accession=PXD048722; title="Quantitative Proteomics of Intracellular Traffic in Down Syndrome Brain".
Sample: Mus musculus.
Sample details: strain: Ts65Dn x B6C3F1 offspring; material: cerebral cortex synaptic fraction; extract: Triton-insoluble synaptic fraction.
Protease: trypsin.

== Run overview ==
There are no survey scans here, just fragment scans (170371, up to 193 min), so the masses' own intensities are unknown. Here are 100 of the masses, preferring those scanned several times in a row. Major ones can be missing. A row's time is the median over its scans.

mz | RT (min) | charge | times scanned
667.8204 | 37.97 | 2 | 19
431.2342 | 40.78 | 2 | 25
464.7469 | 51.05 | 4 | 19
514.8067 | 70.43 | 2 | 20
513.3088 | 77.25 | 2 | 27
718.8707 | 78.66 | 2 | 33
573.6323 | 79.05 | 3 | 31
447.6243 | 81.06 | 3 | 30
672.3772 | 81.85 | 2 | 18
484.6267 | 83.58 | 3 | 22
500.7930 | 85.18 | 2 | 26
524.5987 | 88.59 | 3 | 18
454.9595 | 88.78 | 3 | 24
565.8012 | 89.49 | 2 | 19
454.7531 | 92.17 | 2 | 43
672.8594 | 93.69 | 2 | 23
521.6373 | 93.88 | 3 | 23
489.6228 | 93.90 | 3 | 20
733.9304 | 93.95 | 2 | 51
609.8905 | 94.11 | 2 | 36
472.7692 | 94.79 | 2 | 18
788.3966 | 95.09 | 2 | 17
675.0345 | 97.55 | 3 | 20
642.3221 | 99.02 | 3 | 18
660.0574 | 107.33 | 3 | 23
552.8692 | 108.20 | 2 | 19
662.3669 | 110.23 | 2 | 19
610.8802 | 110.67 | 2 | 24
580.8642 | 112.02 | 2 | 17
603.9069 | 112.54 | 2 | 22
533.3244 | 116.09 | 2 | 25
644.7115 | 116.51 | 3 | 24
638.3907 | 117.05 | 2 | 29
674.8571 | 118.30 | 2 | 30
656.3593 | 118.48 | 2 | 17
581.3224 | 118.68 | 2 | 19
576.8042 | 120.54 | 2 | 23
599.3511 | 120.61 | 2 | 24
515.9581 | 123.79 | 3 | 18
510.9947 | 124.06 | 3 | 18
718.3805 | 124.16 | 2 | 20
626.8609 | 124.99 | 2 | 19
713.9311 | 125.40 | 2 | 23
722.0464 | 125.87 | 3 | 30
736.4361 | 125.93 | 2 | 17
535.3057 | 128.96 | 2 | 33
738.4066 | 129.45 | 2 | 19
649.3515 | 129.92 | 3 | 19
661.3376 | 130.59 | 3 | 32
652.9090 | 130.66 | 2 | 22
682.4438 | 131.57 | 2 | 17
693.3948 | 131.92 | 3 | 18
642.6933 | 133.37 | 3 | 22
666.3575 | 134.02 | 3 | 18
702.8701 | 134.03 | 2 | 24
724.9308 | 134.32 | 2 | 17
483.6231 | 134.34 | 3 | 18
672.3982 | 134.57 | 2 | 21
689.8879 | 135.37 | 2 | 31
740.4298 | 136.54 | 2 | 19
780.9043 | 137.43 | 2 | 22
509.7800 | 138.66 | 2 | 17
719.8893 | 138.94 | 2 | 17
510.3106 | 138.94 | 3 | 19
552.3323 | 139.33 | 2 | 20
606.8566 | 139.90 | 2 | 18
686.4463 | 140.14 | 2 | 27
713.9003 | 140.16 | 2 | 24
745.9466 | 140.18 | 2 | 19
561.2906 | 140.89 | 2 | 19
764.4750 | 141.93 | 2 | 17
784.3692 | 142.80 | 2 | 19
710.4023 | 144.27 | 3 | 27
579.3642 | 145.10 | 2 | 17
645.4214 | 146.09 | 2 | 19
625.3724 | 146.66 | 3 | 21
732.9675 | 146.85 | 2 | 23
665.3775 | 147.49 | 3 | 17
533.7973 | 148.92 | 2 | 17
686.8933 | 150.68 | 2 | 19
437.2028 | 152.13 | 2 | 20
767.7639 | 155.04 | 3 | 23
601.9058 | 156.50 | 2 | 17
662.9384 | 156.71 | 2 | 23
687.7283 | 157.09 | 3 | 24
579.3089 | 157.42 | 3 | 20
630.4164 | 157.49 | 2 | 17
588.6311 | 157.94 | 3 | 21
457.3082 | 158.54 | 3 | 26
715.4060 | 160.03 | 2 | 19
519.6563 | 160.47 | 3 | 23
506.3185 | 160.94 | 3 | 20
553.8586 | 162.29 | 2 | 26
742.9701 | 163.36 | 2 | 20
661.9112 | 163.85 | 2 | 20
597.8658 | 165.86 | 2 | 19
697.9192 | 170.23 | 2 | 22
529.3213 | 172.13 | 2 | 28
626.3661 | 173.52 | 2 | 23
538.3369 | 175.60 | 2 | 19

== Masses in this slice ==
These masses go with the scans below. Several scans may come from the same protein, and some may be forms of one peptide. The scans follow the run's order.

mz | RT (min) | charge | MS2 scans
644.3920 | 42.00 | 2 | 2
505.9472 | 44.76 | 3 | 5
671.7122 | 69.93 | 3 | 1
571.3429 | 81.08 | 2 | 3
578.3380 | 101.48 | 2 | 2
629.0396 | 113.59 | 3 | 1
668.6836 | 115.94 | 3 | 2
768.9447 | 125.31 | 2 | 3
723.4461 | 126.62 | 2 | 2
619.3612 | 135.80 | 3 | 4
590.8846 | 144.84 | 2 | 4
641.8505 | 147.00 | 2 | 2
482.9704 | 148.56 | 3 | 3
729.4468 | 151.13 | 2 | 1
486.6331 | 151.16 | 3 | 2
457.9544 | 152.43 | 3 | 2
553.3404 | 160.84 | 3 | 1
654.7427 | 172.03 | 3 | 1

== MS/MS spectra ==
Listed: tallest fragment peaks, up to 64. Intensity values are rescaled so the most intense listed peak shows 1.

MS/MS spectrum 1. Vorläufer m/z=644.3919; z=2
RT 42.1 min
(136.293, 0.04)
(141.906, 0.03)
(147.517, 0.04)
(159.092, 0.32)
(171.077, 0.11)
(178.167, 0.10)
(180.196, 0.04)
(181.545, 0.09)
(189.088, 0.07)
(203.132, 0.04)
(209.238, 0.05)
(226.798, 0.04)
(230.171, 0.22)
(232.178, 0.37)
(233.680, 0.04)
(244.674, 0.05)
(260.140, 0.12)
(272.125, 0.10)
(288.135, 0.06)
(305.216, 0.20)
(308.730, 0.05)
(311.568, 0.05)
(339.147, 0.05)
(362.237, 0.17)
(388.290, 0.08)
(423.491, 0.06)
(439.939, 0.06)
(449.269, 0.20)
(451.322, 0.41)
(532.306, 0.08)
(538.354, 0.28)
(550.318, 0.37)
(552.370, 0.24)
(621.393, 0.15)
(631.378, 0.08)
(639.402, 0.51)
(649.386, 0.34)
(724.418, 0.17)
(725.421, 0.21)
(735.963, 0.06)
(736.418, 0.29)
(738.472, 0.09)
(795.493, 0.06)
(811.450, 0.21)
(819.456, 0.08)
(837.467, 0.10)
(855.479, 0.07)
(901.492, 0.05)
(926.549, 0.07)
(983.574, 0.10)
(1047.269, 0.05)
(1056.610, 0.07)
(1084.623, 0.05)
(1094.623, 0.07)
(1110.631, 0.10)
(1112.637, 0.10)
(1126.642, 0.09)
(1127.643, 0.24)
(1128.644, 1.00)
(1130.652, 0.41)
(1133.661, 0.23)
Putative IDs:
1) [TMTpro]-GSTVSTK[TMTpro] (confidence 99%)
Ions assigned: 305.216 intact tag, 362.237 b1, 449.269 b2, 451.322 y1, 532.306 b3-H2O, 550.318 b3, 552.370 y2, 621.393 y3-H2O, 631.378 b4-H2O, 639.402 y3, 649.386 b4, 736.418 b5, 738.472 y4, 819.456 b6-H2O, 837.467 b6, 926.549 y6

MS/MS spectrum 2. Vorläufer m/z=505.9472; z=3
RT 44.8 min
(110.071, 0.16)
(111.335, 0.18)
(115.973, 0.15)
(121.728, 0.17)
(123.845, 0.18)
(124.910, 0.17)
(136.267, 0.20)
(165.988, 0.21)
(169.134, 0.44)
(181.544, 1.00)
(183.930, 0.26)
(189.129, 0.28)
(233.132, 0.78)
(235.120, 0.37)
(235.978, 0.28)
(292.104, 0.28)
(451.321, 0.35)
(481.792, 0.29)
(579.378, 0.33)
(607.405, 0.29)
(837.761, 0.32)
Putative IDs: none found

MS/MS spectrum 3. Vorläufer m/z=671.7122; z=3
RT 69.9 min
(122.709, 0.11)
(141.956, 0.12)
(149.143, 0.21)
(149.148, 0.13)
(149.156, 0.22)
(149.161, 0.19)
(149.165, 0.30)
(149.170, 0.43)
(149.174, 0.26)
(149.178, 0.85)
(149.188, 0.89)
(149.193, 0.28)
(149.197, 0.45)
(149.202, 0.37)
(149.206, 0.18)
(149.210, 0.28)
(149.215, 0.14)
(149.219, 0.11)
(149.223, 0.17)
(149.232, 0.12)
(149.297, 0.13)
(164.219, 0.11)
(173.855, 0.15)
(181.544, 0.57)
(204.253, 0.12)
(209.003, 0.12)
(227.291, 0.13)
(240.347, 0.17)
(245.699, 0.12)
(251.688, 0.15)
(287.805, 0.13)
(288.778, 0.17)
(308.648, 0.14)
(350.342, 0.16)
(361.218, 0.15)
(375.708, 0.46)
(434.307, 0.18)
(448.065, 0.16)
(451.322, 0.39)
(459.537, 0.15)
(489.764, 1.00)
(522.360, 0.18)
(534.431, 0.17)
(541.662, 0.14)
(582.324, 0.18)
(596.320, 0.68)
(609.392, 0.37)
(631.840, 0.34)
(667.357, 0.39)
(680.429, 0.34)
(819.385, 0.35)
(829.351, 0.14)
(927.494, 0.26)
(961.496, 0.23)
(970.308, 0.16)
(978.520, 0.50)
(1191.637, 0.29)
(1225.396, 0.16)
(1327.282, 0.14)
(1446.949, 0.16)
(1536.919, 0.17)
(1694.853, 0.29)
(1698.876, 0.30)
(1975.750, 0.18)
Putative IDs:
1) [TMTpro]-SRSDIDVNAAASAK[TMTpro] (confidence 99%)
Ions assigned: 375.708 b4(2+), 451.322 y1, 489.764 b6(2+), 522.360 y2, 596.320 b8(2+), 609.392 y3, 631.840 b9(2+), 667.357 b10(2+), 680.429 y4, 961.496 b6-NH3, 978.520 b6, 1191.637 b8

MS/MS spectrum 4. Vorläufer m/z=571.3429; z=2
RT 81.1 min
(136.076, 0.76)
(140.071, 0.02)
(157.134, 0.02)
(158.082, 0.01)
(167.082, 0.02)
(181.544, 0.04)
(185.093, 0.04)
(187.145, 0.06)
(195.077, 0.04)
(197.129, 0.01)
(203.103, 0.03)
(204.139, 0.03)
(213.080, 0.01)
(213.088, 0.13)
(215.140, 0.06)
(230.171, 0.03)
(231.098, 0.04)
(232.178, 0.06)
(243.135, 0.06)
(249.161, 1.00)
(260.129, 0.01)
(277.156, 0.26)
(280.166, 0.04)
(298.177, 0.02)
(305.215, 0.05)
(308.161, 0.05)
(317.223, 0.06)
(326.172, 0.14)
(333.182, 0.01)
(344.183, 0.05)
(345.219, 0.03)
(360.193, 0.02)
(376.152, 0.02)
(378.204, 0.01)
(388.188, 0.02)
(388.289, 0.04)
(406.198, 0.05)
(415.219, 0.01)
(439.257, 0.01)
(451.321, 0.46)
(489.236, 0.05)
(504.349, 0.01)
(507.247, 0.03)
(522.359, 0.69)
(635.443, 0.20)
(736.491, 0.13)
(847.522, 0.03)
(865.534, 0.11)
Putative IDs:
1) YIETLAK[TMTpro] (confidence 98%)
Ions assigned: 136.076 imm. Y, 187.145 int(TL-CO), 197.129 int(TL-H2O), 203.103 int(ET-CO), 213.088 int(ET-H2O), 215.140 int(TL), 231.098 int(ET), 243.135 int(IE), 249.161 a2, 277.156 b2, 305.215 intact tag, 326.172 int(IET-H2O), 344.183 int(IET), 378.204 a3, 388.188 b3-H2O, 406.198 b3, 415.219 int(ETLA), 451.321 y1, 489.236 b4-H2O, 504.349 y2-H2O, 507.247 b4, 522.359 y2, 635.443 y3, 736.491 y4, 847.522 y5-H2O, 865.534 y5

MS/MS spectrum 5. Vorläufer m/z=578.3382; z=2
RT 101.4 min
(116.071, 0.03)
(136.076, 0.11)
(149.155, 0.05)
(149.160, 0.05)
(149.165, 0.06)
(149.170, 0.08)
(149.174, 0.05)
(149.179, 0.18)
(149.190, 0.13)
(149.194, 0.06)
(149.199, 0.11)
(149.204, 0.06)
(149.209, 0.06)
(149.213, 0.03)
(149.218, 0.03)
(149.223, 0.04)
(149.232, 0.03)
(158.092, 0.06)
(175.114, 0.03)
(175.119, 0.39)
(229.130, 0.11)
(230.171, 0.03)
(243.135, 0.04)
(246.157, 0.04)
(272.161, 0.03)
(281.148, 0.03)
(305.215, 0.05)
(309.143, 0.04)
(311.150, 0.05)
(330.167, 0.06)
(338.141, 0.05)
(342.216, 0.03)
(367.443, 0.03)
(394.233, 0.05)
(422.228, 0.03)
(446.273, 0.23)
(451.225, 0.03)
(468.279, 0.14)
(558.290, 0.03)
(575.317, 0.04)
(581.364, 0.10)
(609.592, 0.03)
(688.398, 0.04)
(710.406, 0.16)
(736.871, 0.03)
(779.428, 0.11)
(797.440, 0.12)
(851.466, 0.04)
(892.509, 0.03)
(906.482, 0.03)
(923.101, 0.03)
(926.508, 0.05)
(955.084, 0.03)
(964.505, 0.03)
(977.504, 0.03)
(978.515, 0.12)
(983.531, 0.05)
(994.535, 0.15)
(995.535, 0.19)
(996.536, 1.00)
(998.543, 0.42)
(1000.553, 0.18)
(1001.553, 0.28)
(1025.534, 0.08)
Putative IDs:
1) [TMTpro]-YIESLAR (confidence 99%)
Ions assigned: 136.076 imm. Y, 158.092 y1-NH3, 175.119 y1, 229.130 y2-NH3, 246.157 y2, 272.161 int(SLA), 305.215 intact tag, 330.167 int(IES), 342.216 y3-NH3, 446.273 y4, 468.279 b1, 558.290 y5-NH3, 575.317 y5, 581.364 b2, 688.398 y6, 710.406 b3, 779.428 b4-H2O, 797.440 b4, 892.509 b5-H2O

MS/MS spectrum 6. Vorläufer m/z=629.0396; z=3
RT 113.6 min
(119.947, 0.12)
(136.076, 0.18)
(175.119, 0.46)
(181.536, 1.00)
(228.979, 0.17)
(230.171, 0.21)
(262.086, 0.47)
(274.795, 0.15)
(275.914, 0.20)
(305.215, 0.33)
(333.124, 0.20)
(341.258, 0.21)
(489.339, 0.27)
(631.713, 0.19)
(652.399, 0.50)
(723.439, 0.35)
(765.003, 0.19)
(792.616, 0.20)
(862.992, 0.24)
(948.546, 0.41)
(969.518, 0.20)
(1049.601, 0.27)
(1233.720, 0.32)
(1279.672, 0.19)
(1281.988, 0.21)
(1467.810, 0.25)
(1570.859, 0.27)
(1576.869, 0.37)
Putative IDs:
1) [TMTpro]-LAYAITPEK[TMTpro]DR (confidence 99%)
Ions assigned: 136.076 imm. Y, 175.119 y1, 305.215 intact tag, 489.339 b2, 652.399 b3, 723.439 b4, 948.546 y5, 1049.601 y6, 1233.720 y8, 1467.810 y10

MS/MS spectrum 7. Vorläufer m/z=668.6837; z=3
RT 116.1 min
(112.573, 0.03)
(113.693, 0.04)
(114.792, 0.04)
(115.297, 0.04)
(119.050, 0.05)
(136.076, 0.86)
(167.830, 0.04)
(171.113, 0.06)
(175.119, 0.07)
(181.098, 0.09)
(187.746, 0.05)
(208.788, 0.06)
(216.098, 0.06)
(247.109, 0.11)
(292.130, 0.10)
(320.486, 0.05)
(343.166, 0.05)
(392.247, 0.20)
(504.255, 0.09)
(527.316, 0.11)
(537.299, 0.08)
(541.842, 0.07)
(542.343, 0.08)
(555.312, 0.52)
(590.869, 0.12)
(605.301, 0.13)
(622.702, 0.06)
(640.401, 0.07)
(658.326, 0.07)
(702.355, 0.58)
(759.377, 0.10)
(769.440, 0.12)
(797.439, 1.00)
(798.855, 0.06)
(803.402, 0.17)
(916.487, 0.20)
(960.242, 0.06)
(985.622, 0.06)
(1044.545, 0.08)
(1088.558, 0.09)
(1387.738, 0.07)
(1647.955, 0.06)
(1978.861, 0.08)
Putative IDs:
1) [TMTpro]-SYIEYQLTPTNTNR (confidence 99%)
Ions assigned: 136.076 imm. Y, 175.119 y1, 216.098 int(TN), 292.130 int(YQ), 343.166 y6-NH3(2+), 392.247 b1, 504.255 y4, 527.316 a2, 537.299 b2-H2O, 555.312 b2, 605.301 y5, 640.401 a3, 702.355 y6, 769.440 a4, 797.439 b4, 803.402 y7, 916.487 y8, 1044.545 y9, 1088.558 b6

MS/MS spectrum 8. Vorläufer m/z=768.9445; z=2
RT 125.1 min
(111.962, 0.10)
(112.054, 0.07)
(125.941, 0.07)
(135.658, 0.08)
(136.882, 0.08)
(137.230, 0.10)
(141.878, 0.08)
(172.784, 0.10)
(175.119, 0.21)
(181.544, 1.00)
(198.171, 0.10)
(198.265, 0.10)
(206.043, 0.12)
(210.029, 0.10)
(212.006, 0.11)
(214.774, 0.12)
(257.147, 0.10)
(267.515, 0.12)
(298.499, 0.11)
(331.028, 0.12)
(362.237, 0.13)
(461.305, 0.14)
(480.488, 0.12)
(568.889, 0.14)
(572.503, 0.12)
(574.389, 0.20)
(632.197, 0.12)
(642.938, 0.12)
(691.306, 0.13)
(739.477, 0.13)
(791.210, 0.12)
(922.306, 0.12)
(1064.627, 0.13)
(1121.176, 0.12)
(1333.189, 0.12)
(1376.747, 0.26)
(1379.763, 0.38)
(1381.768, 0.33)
Putative IDs:
1) [TMTpro]-GVLFASGQNLAR (confidence 90%)
Ions assigned: 175.119 y1, 362.237 b1, 461.305 b2, 574.389 b3

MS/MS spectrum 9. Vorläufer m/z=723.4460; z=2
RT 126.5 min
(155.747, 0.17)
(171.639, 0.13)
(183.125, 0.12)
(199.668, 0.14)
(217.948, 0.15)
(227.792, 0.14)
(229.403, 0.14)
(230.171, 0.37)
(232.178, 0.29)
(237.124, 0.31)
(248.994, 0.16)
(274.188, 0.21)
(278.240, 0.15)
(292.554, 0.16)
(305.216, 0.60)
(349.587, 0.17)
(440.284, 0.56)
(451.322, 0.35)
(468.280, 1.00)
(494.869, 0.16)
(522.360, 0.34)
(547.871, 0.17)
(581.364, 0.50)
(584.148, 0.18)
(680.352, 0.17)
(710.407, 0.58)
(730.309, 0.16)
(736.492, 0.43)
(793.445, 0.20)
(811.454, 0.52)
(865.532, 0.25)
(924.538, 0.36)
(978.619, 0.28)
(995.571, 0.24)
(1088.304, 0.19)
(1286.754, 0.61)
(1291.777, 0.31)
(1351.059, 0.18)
Compared with scan 4, the neutral mass is about 304.21 Da heavier. The peaks in common include scan 4's y1, y2, y4 and y5. Shifted by that mass: that scan's b2 to 581.364, b3 to 710.407, b4 to 811.454.
Putative IDs:
1) [TMTpro]-YIETLAK[TMTpro] (confidence 99%)
Ions assigned: 305.216 intact tag, 440.284 a1, 451.322 y1, 468.280 b1, 522.360 y2, 581.364 b2, 710.407 b3, 736.492 y4, 793.445 b4-H2O, 811.454 b4, 865.532 y5, 924.538 b5, 978.619 y6, 995.571 b6

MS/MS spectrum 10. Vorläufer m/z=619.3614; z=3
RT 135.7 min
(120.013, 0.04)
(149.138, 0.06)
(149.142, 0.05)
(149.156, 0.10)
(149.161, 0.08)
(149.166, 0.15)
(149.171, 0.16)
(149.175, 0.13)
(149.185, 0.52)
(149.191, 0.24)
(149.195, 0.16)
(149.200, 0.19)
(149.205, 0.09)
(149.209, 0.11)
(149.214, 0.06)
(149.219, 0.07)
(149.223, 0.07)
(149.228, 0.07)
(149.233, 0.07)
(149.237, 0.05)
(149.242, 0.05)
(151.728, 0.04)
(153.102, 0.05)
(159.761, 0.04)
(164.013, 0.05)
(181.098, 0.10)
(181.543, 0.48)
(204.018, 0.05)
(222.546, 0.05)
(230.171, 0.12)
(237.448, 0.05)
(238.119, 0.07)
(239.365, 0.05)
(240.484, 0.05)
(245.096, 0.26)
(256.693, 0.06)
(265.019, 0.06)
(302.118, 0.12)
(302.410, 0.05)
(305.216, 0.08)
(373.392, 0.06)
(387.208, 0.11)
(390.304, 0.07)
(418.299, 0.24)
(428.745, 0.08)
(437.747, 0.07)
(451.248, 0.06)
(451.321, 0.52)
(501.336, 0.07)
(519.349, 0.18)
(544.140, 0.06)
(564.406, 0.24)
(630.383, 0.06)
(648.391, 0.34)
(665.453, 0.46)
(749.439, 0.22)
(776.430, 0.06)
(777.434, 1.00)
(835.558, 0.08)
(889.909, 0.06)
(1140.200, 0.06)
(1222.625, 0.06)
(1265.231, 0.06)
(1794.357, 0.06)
Putative IDs:
1) [TMTpro]-ITEEPM[Oxidation]GITLK[TMTpro] (confidence 99%)
Ions assigned: 302.118 int(PM[Oxidation]G), 305.216 intact tag, 390.304 a1, 418.299 b1, 451.321 y1, 501.336 b2-H2O, 519.349 b2, 564.406 y2, 630.383 b3-H2O, 648.391 b3, 665.453 y3, 749.439 a4, 777.434 b4, 835.558 y5

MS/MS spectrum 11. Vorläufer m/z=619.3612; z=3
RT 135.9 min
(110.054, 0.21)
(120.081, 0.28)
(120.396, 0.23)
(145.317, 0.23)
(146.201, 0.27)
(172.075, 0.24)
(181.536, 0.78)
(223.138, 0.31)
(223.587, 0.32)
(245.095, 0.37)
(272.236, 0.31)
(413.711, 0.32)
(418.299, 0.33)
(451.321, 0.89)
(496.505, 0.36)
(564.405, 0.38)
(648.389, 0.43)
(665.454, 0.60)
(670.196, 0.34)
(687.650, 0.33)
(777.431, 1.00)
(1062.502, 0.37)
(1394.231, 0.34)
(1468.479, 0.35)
The same precursor as scan 10 and at about the same time. Shared peaks include that scan's b1, b3, b4, y1, y2 and y3.
Putative IDs:
1) [TMTpro]-ITEEPM[Oxidation]GITLK[TMTpro] (confidence 99%)
Ions assigned: 418.299 b1, 451.321 y1, 564.405 y2, 648.389 b3, 665.454 y3, 777.431 b4

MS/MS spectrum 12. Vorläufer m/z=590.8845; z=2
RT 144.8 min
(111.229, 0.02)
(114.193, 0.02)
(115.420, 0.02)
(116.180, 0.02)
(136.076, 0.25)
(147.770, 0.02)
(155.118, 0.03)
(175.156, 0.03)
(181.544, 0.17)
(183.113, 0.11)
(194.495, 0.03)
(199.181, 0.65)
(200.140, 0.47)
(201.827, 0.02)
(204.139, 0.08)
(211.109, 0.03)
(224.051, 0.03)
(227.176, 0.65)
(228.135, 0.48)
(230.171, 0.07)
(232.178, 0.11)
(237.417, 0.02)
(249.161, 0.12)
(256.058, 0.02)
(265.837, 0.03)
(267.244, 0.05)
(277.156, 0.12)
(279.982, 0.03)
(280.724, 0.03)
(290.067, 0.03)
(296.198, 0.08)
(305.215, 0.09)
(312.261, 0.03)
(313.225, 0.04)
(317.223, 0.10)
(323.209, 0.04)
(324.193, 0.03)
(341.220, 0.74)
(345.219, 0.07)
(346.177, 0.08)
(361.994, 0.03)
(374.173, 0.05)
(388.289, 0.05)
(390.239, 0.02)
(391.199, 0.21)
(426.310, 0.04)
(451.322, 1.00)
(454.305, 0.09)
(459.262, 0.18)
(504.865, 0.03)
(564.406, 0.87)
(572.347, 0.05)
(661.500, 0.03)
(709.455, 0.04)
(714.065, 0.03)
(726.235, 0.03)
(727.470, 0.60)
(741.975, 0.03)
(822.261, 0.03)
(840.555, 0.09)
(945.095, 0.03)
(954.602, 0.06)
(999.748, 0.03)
Putative IDs:
1) LLNLYIK[TMTpro] (confidence 95%)
Ions assigned: 136.076 imm. Y, 199.181 a2, 200.140 int(LN-CO), 227.176 b2, 228.135 int(LN), 249.161 int(LY-CO), 277.156 int(LY), 305.215 intact tag, 313.225 a3, 323.209 b3-H2O, 324.193 b3-NH3, 341.220 b3, 390.239 int(LYI), 391.199 int(NLY), 426.310 a4, 451.322 y1, 454.305 b4, 564.406 y2, 709.455 y3-H2O, 727.470 y3, 840.555 y4, 954.602 y5

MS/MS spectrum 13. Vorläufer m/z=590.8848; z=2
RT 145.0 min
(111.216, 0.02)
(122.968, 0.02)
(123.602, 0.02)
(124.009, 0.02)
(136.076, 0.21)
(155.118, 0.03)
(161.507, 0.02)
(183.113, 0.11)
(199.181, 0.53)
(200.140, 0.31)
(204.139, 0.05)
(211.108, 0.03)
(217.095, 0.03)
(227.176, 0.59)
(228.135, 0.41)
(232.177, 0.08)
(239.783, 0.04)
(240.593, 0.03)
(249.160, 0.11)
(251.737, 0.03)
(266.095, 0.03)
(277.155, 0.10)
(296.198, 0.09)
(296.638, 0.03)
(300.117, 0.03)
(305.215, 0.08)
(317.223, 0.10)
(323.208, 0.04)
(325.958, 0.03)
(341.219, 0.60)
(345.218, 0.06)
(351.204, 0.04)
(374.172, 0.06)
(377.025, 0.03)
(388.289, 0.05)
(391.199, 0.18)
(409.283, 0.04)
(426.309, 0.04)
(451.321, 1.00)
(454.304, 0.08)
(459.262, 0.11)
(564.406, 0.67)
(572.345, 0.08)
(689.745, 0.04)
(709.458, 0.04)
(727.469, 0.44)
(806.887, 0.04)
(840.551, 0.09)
The same precursor as scan 12 and at about the same time. The peaks in common include scan 12's b2, b3, b4, y1, y2, y3 and y4.
Putative IDs:
1) LLNLYIK[TMTpro] (confidence 95%)
Ions assigned: 136.076 imm. Y, 199.181 a2, 200.140 int(LN-CO), 227.176 b2, 228.135 int(LN), 249.160 int(LY-CO), 277.155 int(LY), 305.215 intact tag, 323.208 b3-H2O, 341.219 b3, 391.199 int(NLY), 426.309 a4, 451.321 y1, 454.304 b4, 564.406 y2, 709.458 y3-H2O, 727.469 y3, 840.551 y4

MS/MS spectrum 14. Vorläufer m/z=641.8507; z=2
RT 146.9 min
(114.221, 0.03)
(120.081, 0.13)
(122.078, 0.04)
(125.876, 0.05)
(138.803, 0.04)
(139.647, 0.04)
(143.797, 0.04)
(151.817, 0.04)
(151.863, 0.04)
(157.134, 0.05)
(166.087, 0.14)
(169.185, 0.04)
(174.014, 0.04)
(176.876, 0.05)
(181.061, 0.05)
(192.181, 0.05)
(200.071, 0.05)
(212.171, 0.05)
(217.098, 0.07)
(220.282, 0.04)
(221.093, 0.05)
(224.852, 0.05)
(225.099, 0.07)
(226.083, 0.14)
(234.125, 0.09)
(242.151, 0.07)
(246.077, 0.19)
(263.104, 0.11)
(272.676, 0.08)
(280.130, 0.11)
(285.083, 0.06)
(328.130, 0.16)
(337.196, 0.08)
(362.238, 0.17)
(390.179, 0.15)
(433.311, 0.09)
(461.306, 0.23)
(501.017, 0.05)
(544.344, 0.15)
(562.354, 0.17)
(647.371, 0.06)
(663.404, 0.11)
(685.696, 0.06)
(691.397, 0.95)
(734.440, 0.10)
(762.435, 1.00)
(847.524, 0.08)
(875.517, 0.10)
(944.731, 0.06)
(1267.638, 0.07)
Putative IDs:
1) [TMTpro]-GVTEAIQNF (confidence 99%)
Ions assigned: 120.081 imm. F, 166.087 y1, 242.151 int(IQ), 263.104 y2-NH3, 280.130 y2, 362.238 b1, 390.179 y3-H2O, 433.311 a2, 461.306 b2, 544.344 b3-H2O, 562.354 b3, 663.404 a4, 691.397 b4, 734.440 a5, 762.435 b5, 847.524 a6, 875.517 b6

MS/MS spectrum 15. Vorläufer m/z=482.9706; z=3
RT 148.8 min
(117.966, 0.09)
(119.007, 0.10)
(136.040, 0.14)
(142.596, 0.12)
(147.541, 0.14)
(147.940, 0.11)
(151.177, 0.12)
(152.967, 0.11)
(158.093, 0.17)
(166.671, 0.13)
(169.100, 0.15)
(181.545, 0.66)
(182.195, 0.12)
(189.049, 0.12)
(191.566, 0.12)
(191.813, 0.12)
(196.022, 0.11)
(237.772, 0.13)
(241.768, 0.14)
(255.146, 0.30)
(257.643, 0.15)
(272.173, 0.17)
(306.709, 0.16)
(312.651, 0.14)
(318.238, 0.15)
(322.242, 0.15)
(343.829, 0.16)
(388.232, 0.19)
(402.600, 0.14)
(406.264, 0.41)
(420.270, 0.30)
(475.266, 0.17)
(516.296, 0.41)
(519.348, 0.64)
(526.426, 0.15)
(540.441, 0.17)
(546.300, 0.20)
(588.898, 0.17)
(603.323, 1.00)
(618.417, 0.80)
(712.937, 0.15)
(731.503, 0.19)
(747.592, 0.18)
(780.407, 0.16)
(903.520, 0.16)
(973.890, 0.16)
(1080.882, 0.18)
Putative IDs:
1) [TMTpro]-TLVLIGASGVGR (confidence 99%)
Ions assigned: 158.093 y1-NH3, 388.232 y4, 406.264 b1, 475.266 y5, 519.348 b2, 546.300 y6, 603.323 y7, 618.417 b3, 731.503 b4

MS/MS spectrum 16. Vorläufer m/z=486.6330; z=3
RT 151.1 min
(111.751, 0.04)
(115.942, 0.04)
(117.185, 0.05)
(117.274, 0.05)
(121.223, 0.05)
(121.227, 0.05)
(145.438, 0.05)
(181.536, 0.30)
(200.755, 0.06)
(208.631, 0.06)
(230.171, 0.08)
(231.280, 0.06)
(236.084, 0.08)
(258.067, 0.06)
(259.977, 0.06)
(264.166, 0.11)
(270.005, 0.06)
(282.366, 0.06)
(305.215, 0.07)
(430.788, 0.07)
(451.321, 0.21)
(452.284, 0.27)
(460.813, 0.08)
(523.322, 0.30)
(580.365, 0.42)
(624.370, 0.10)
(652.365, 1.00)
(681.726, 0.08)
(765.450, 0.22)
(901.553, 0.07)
Putative IDs:
1) [TMTpro]-FAEIIEK[TMTpro] (confidence 99%)
Ions assigned: 305.215 intact tag, 451.321 y1, 452.284 b1, 523.322 b2, 580.365 y2, 624.370 a3, 652.365 b3, 765.450 b4

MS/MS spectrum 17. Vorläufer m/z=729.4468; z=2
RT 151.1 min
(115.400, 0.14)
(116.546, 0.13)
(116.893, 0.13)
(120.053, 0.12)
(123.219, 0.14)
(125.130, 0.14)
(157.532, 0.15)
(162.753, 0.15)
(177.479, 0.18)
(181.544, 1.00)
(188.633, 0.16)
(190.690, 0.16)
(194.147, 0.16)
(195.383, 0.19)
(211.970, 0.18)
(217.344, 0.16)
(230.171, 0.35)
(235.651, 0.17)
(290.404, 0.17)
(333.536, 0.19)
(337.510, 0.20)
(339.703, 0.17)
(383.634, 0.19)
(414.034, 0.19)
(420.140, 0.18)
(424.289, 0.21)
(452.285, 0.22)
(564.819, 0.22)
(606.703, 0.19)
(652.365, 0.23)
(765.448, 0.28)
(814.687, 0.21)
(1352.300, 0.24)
The same neutral mass as scan 16, in a different charge state and at about the same time. Recurring here: scan 16's b1, b3 and b4.
Putative IDs:
1) [TMTpro]-FAEIIEK[TMTpro] (confidence 80%)
Ions assigned: 424.289 a1, 452.285 b1, 652.365 b3, 765.448 b4

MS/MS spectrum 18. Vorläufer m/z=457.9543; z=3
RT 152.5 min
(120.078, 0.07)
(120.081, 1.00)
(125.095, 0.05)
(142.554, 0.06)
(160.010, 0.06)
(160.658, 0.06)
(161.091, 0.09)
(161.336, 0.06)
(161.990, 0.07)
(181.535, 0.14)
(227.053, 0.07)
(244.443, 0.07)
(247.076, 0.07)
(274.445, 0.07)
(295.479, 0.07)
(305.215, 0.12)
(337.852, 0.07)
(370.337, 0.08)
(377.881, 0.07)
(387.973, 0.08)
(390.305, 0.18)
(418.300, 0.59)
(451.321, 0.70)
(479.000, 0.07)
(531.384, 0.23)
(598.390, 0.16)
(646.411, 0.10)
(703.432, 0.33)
Putative IDs:
1) [TMTpro]-LLDGAFK[TMTpro] (confidence 99%)
Ions assigned: 120.081 imm. F, 305.215 intact tag, 390.305 a1, 418.300 b1, 451.321 y1, 531.384 b2, 598.390 y2, 646.411 b3, 703.432 b4

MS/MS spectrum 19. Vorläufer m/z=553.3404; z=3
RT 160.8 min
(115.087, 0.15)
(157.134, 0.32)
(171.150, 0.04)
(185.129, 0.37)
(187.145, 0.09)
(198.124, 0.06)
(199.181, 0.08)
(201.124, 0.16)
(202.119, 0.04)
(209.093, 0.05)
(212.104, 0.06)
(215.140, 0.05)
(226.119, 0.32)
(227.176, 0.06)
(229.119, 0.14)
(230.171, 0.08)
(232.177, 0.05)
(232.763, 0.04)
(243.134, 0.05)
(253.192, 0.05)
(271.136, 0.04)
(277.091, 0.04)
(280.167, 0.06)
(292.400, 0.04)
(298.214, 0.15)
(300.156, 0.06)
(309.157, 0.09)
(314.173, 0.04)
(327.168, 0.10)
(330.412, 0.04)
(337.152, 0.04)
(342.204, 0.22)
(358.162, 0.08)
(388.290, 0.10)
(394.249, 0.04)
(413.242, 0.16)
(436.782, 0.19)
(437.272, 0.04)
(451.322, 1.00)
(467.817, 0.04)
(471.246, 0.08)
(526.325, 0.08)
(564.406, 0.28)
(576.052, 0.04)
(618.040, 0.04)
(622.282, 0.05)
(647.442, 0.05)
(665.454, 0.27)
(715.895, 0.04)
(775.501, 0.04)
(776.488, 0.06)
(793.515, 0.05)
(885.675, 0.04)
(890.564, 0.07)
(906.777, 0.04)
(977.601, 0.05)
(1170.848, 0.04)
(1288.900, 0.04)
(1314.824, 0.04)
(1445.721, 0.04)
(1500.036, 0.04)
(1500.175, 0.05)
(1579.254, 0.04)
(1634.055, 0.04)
Putative IDs:
1) IAILDIEPQTLK[TMTpro] (confidence 99%)
Ions assigned: 157.134 a2, 185.129 b2, 187.145 int(TL-CO), 198.124 int(PQ-CO), 199.181 int(IL-CO), 201.124 int(LD-CO), 215.140 int(TL), 226.119 int(PQ), 227.176 int(IL), 229.119 int(LD), 243.134 int(IE), 298.214 b3, 309.157 int(PQT-H2O), 327.168 int(PQT), 342.204 int(ILD), 358.162 int(DIE), 413.242 int(AILD), 436.782 y5-H2O(2+), 437.272 y5-NH3(2+), 451.322 y1, 471.246 int(LDIE), 526.325 b5, 564.406 y2, 647.442 y3-H2O, 665.454 y3, 775.501 y4-H2O, 776.488 y4-NH3, 793.515 y4, 890.564 y5

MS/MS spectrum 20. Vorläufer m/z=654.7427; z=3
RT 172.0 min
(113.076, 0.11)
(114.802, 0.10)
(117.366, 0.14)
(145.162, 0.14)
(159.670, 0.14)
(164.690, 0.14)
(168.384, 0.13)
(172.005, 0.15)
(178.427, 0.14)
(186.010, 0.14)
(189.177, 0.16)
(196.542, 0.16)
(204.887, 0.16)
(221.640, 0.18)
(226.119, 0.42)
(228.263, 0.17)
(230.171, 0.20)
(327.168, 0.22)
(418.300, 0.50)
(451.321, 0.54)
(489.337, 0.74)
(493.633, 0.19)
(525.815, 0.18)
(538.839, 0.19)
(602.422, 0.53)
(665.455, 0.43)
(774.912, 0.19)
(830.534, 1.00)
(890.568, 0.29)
Against scan 19, this peptide measures about 304.21 Da heavier. Recurring here: that scan's y1, y3 and y5. Moved by the same mass: that scan's b2 to 489.337, b3 to 602.422, b5 to 830.534.
Putative IDs:
1) [TMTpro]-IAILDIEPQTLK[TMTpro] (confidence 99%)
Ions assigned: 226.119 int(PQ), 327.168 int(PQT), 418.300 b1, 451.321 y1, 489.337 b2, 602.422 b3, 665.455 y3, 830.534 b5, 890.568 y5

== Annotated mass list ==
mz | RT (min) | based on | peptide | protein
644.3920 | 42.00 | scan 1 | [TMTpro]-GSTVSTK[TMTpro] | Clasp1
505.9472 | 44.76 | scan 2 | not assigned | -
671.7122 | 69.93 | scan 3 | [TMTpro]-SRSDIDVNAAASAK[TMTpro] | Clasp1
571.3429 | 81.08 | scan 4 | YIETLAK[TMTpro] | Clasp2
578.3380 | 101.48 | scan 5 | [TMTpro]-YIESLAR | Clasp1
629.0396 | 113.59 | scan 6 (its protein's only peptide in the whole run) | [TMTpro]-LAYAITPEK[TMTpro]DR | Slc6a3 (rests on one peptide)
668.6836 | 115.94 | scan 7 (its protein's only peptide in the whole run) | [TMTpro]-SYIEYQLTPTNTNR | Snx9 (rests on one peptide)
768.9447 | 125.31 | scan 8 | [TMTpro]-GVLFASGQNLAR | Lap3
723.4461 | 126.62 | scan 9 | [TMTpro]-YIETLAK[TMTpro] | Clasp2
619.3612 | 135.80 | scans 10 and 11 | [TMTpro]-ITEEPM[Oxidation]GITLK[TMTpro] | Mpp1
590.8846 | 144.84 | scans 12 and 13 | LLNLYIK[TMTpro] | Clasp2 (or a close relative)
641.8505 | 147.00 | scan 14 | [TMTpro]-GVTEAIQNF | Clasp2
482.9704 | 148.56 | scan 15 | [TMTpro]-TLVLIGASGVGR | Mpp1
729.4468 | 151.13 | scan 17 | [TMTpro]-FAEIIEK[TMTpro] (uncertain) | Lap3, if the peptide is right
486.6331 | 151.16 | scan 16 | [TMTpro]-FAEIIEK[TMTpro] | Lap3
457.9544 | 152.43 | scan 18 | [TMTpro]-LLDGAFK[TMTpro] | Clasp1
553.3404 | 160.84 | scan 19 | IAILDIEPQTLK[TMTpro] | Mpp1
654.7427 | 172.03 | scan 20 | [TMTpro]-IAILDIEPQTLK[TMTpro] | Mpp1

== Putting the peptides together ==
- Scans 1, 3, 5 and 18: 4 peptides of CLIP-associating protein 1 (Clasp1, Q80TV8). These scans cover residues 368-374, 581-587, 598-611 and 998-1004 of its 1535 residues.
- Scans 4, 9, 12, 13 and 14: 3 peptides of CLIP-associating protein 2 (Clasp2, Q8BRT1). These scans cover residues 791-797, 935-943 and 1261-1267 of its 1286 residues. 1 of the peptides could also come from a close relative.
- Scans 8 and 16: 2 peptides of Cytosol aminopeptidase (Lap3, Q9CPY7). These scans cover residues 189-200 and 215-221 of its 519 residues. Scan 17 may belong here too.
- Scans 10, 11, 15, 19 and 20: 3 peptides of 55 kDa erythrocyte membrane protein (Mpp1, P70290). These scans cover residues 77-87, 284-295 and 375-386 of its 466 residues.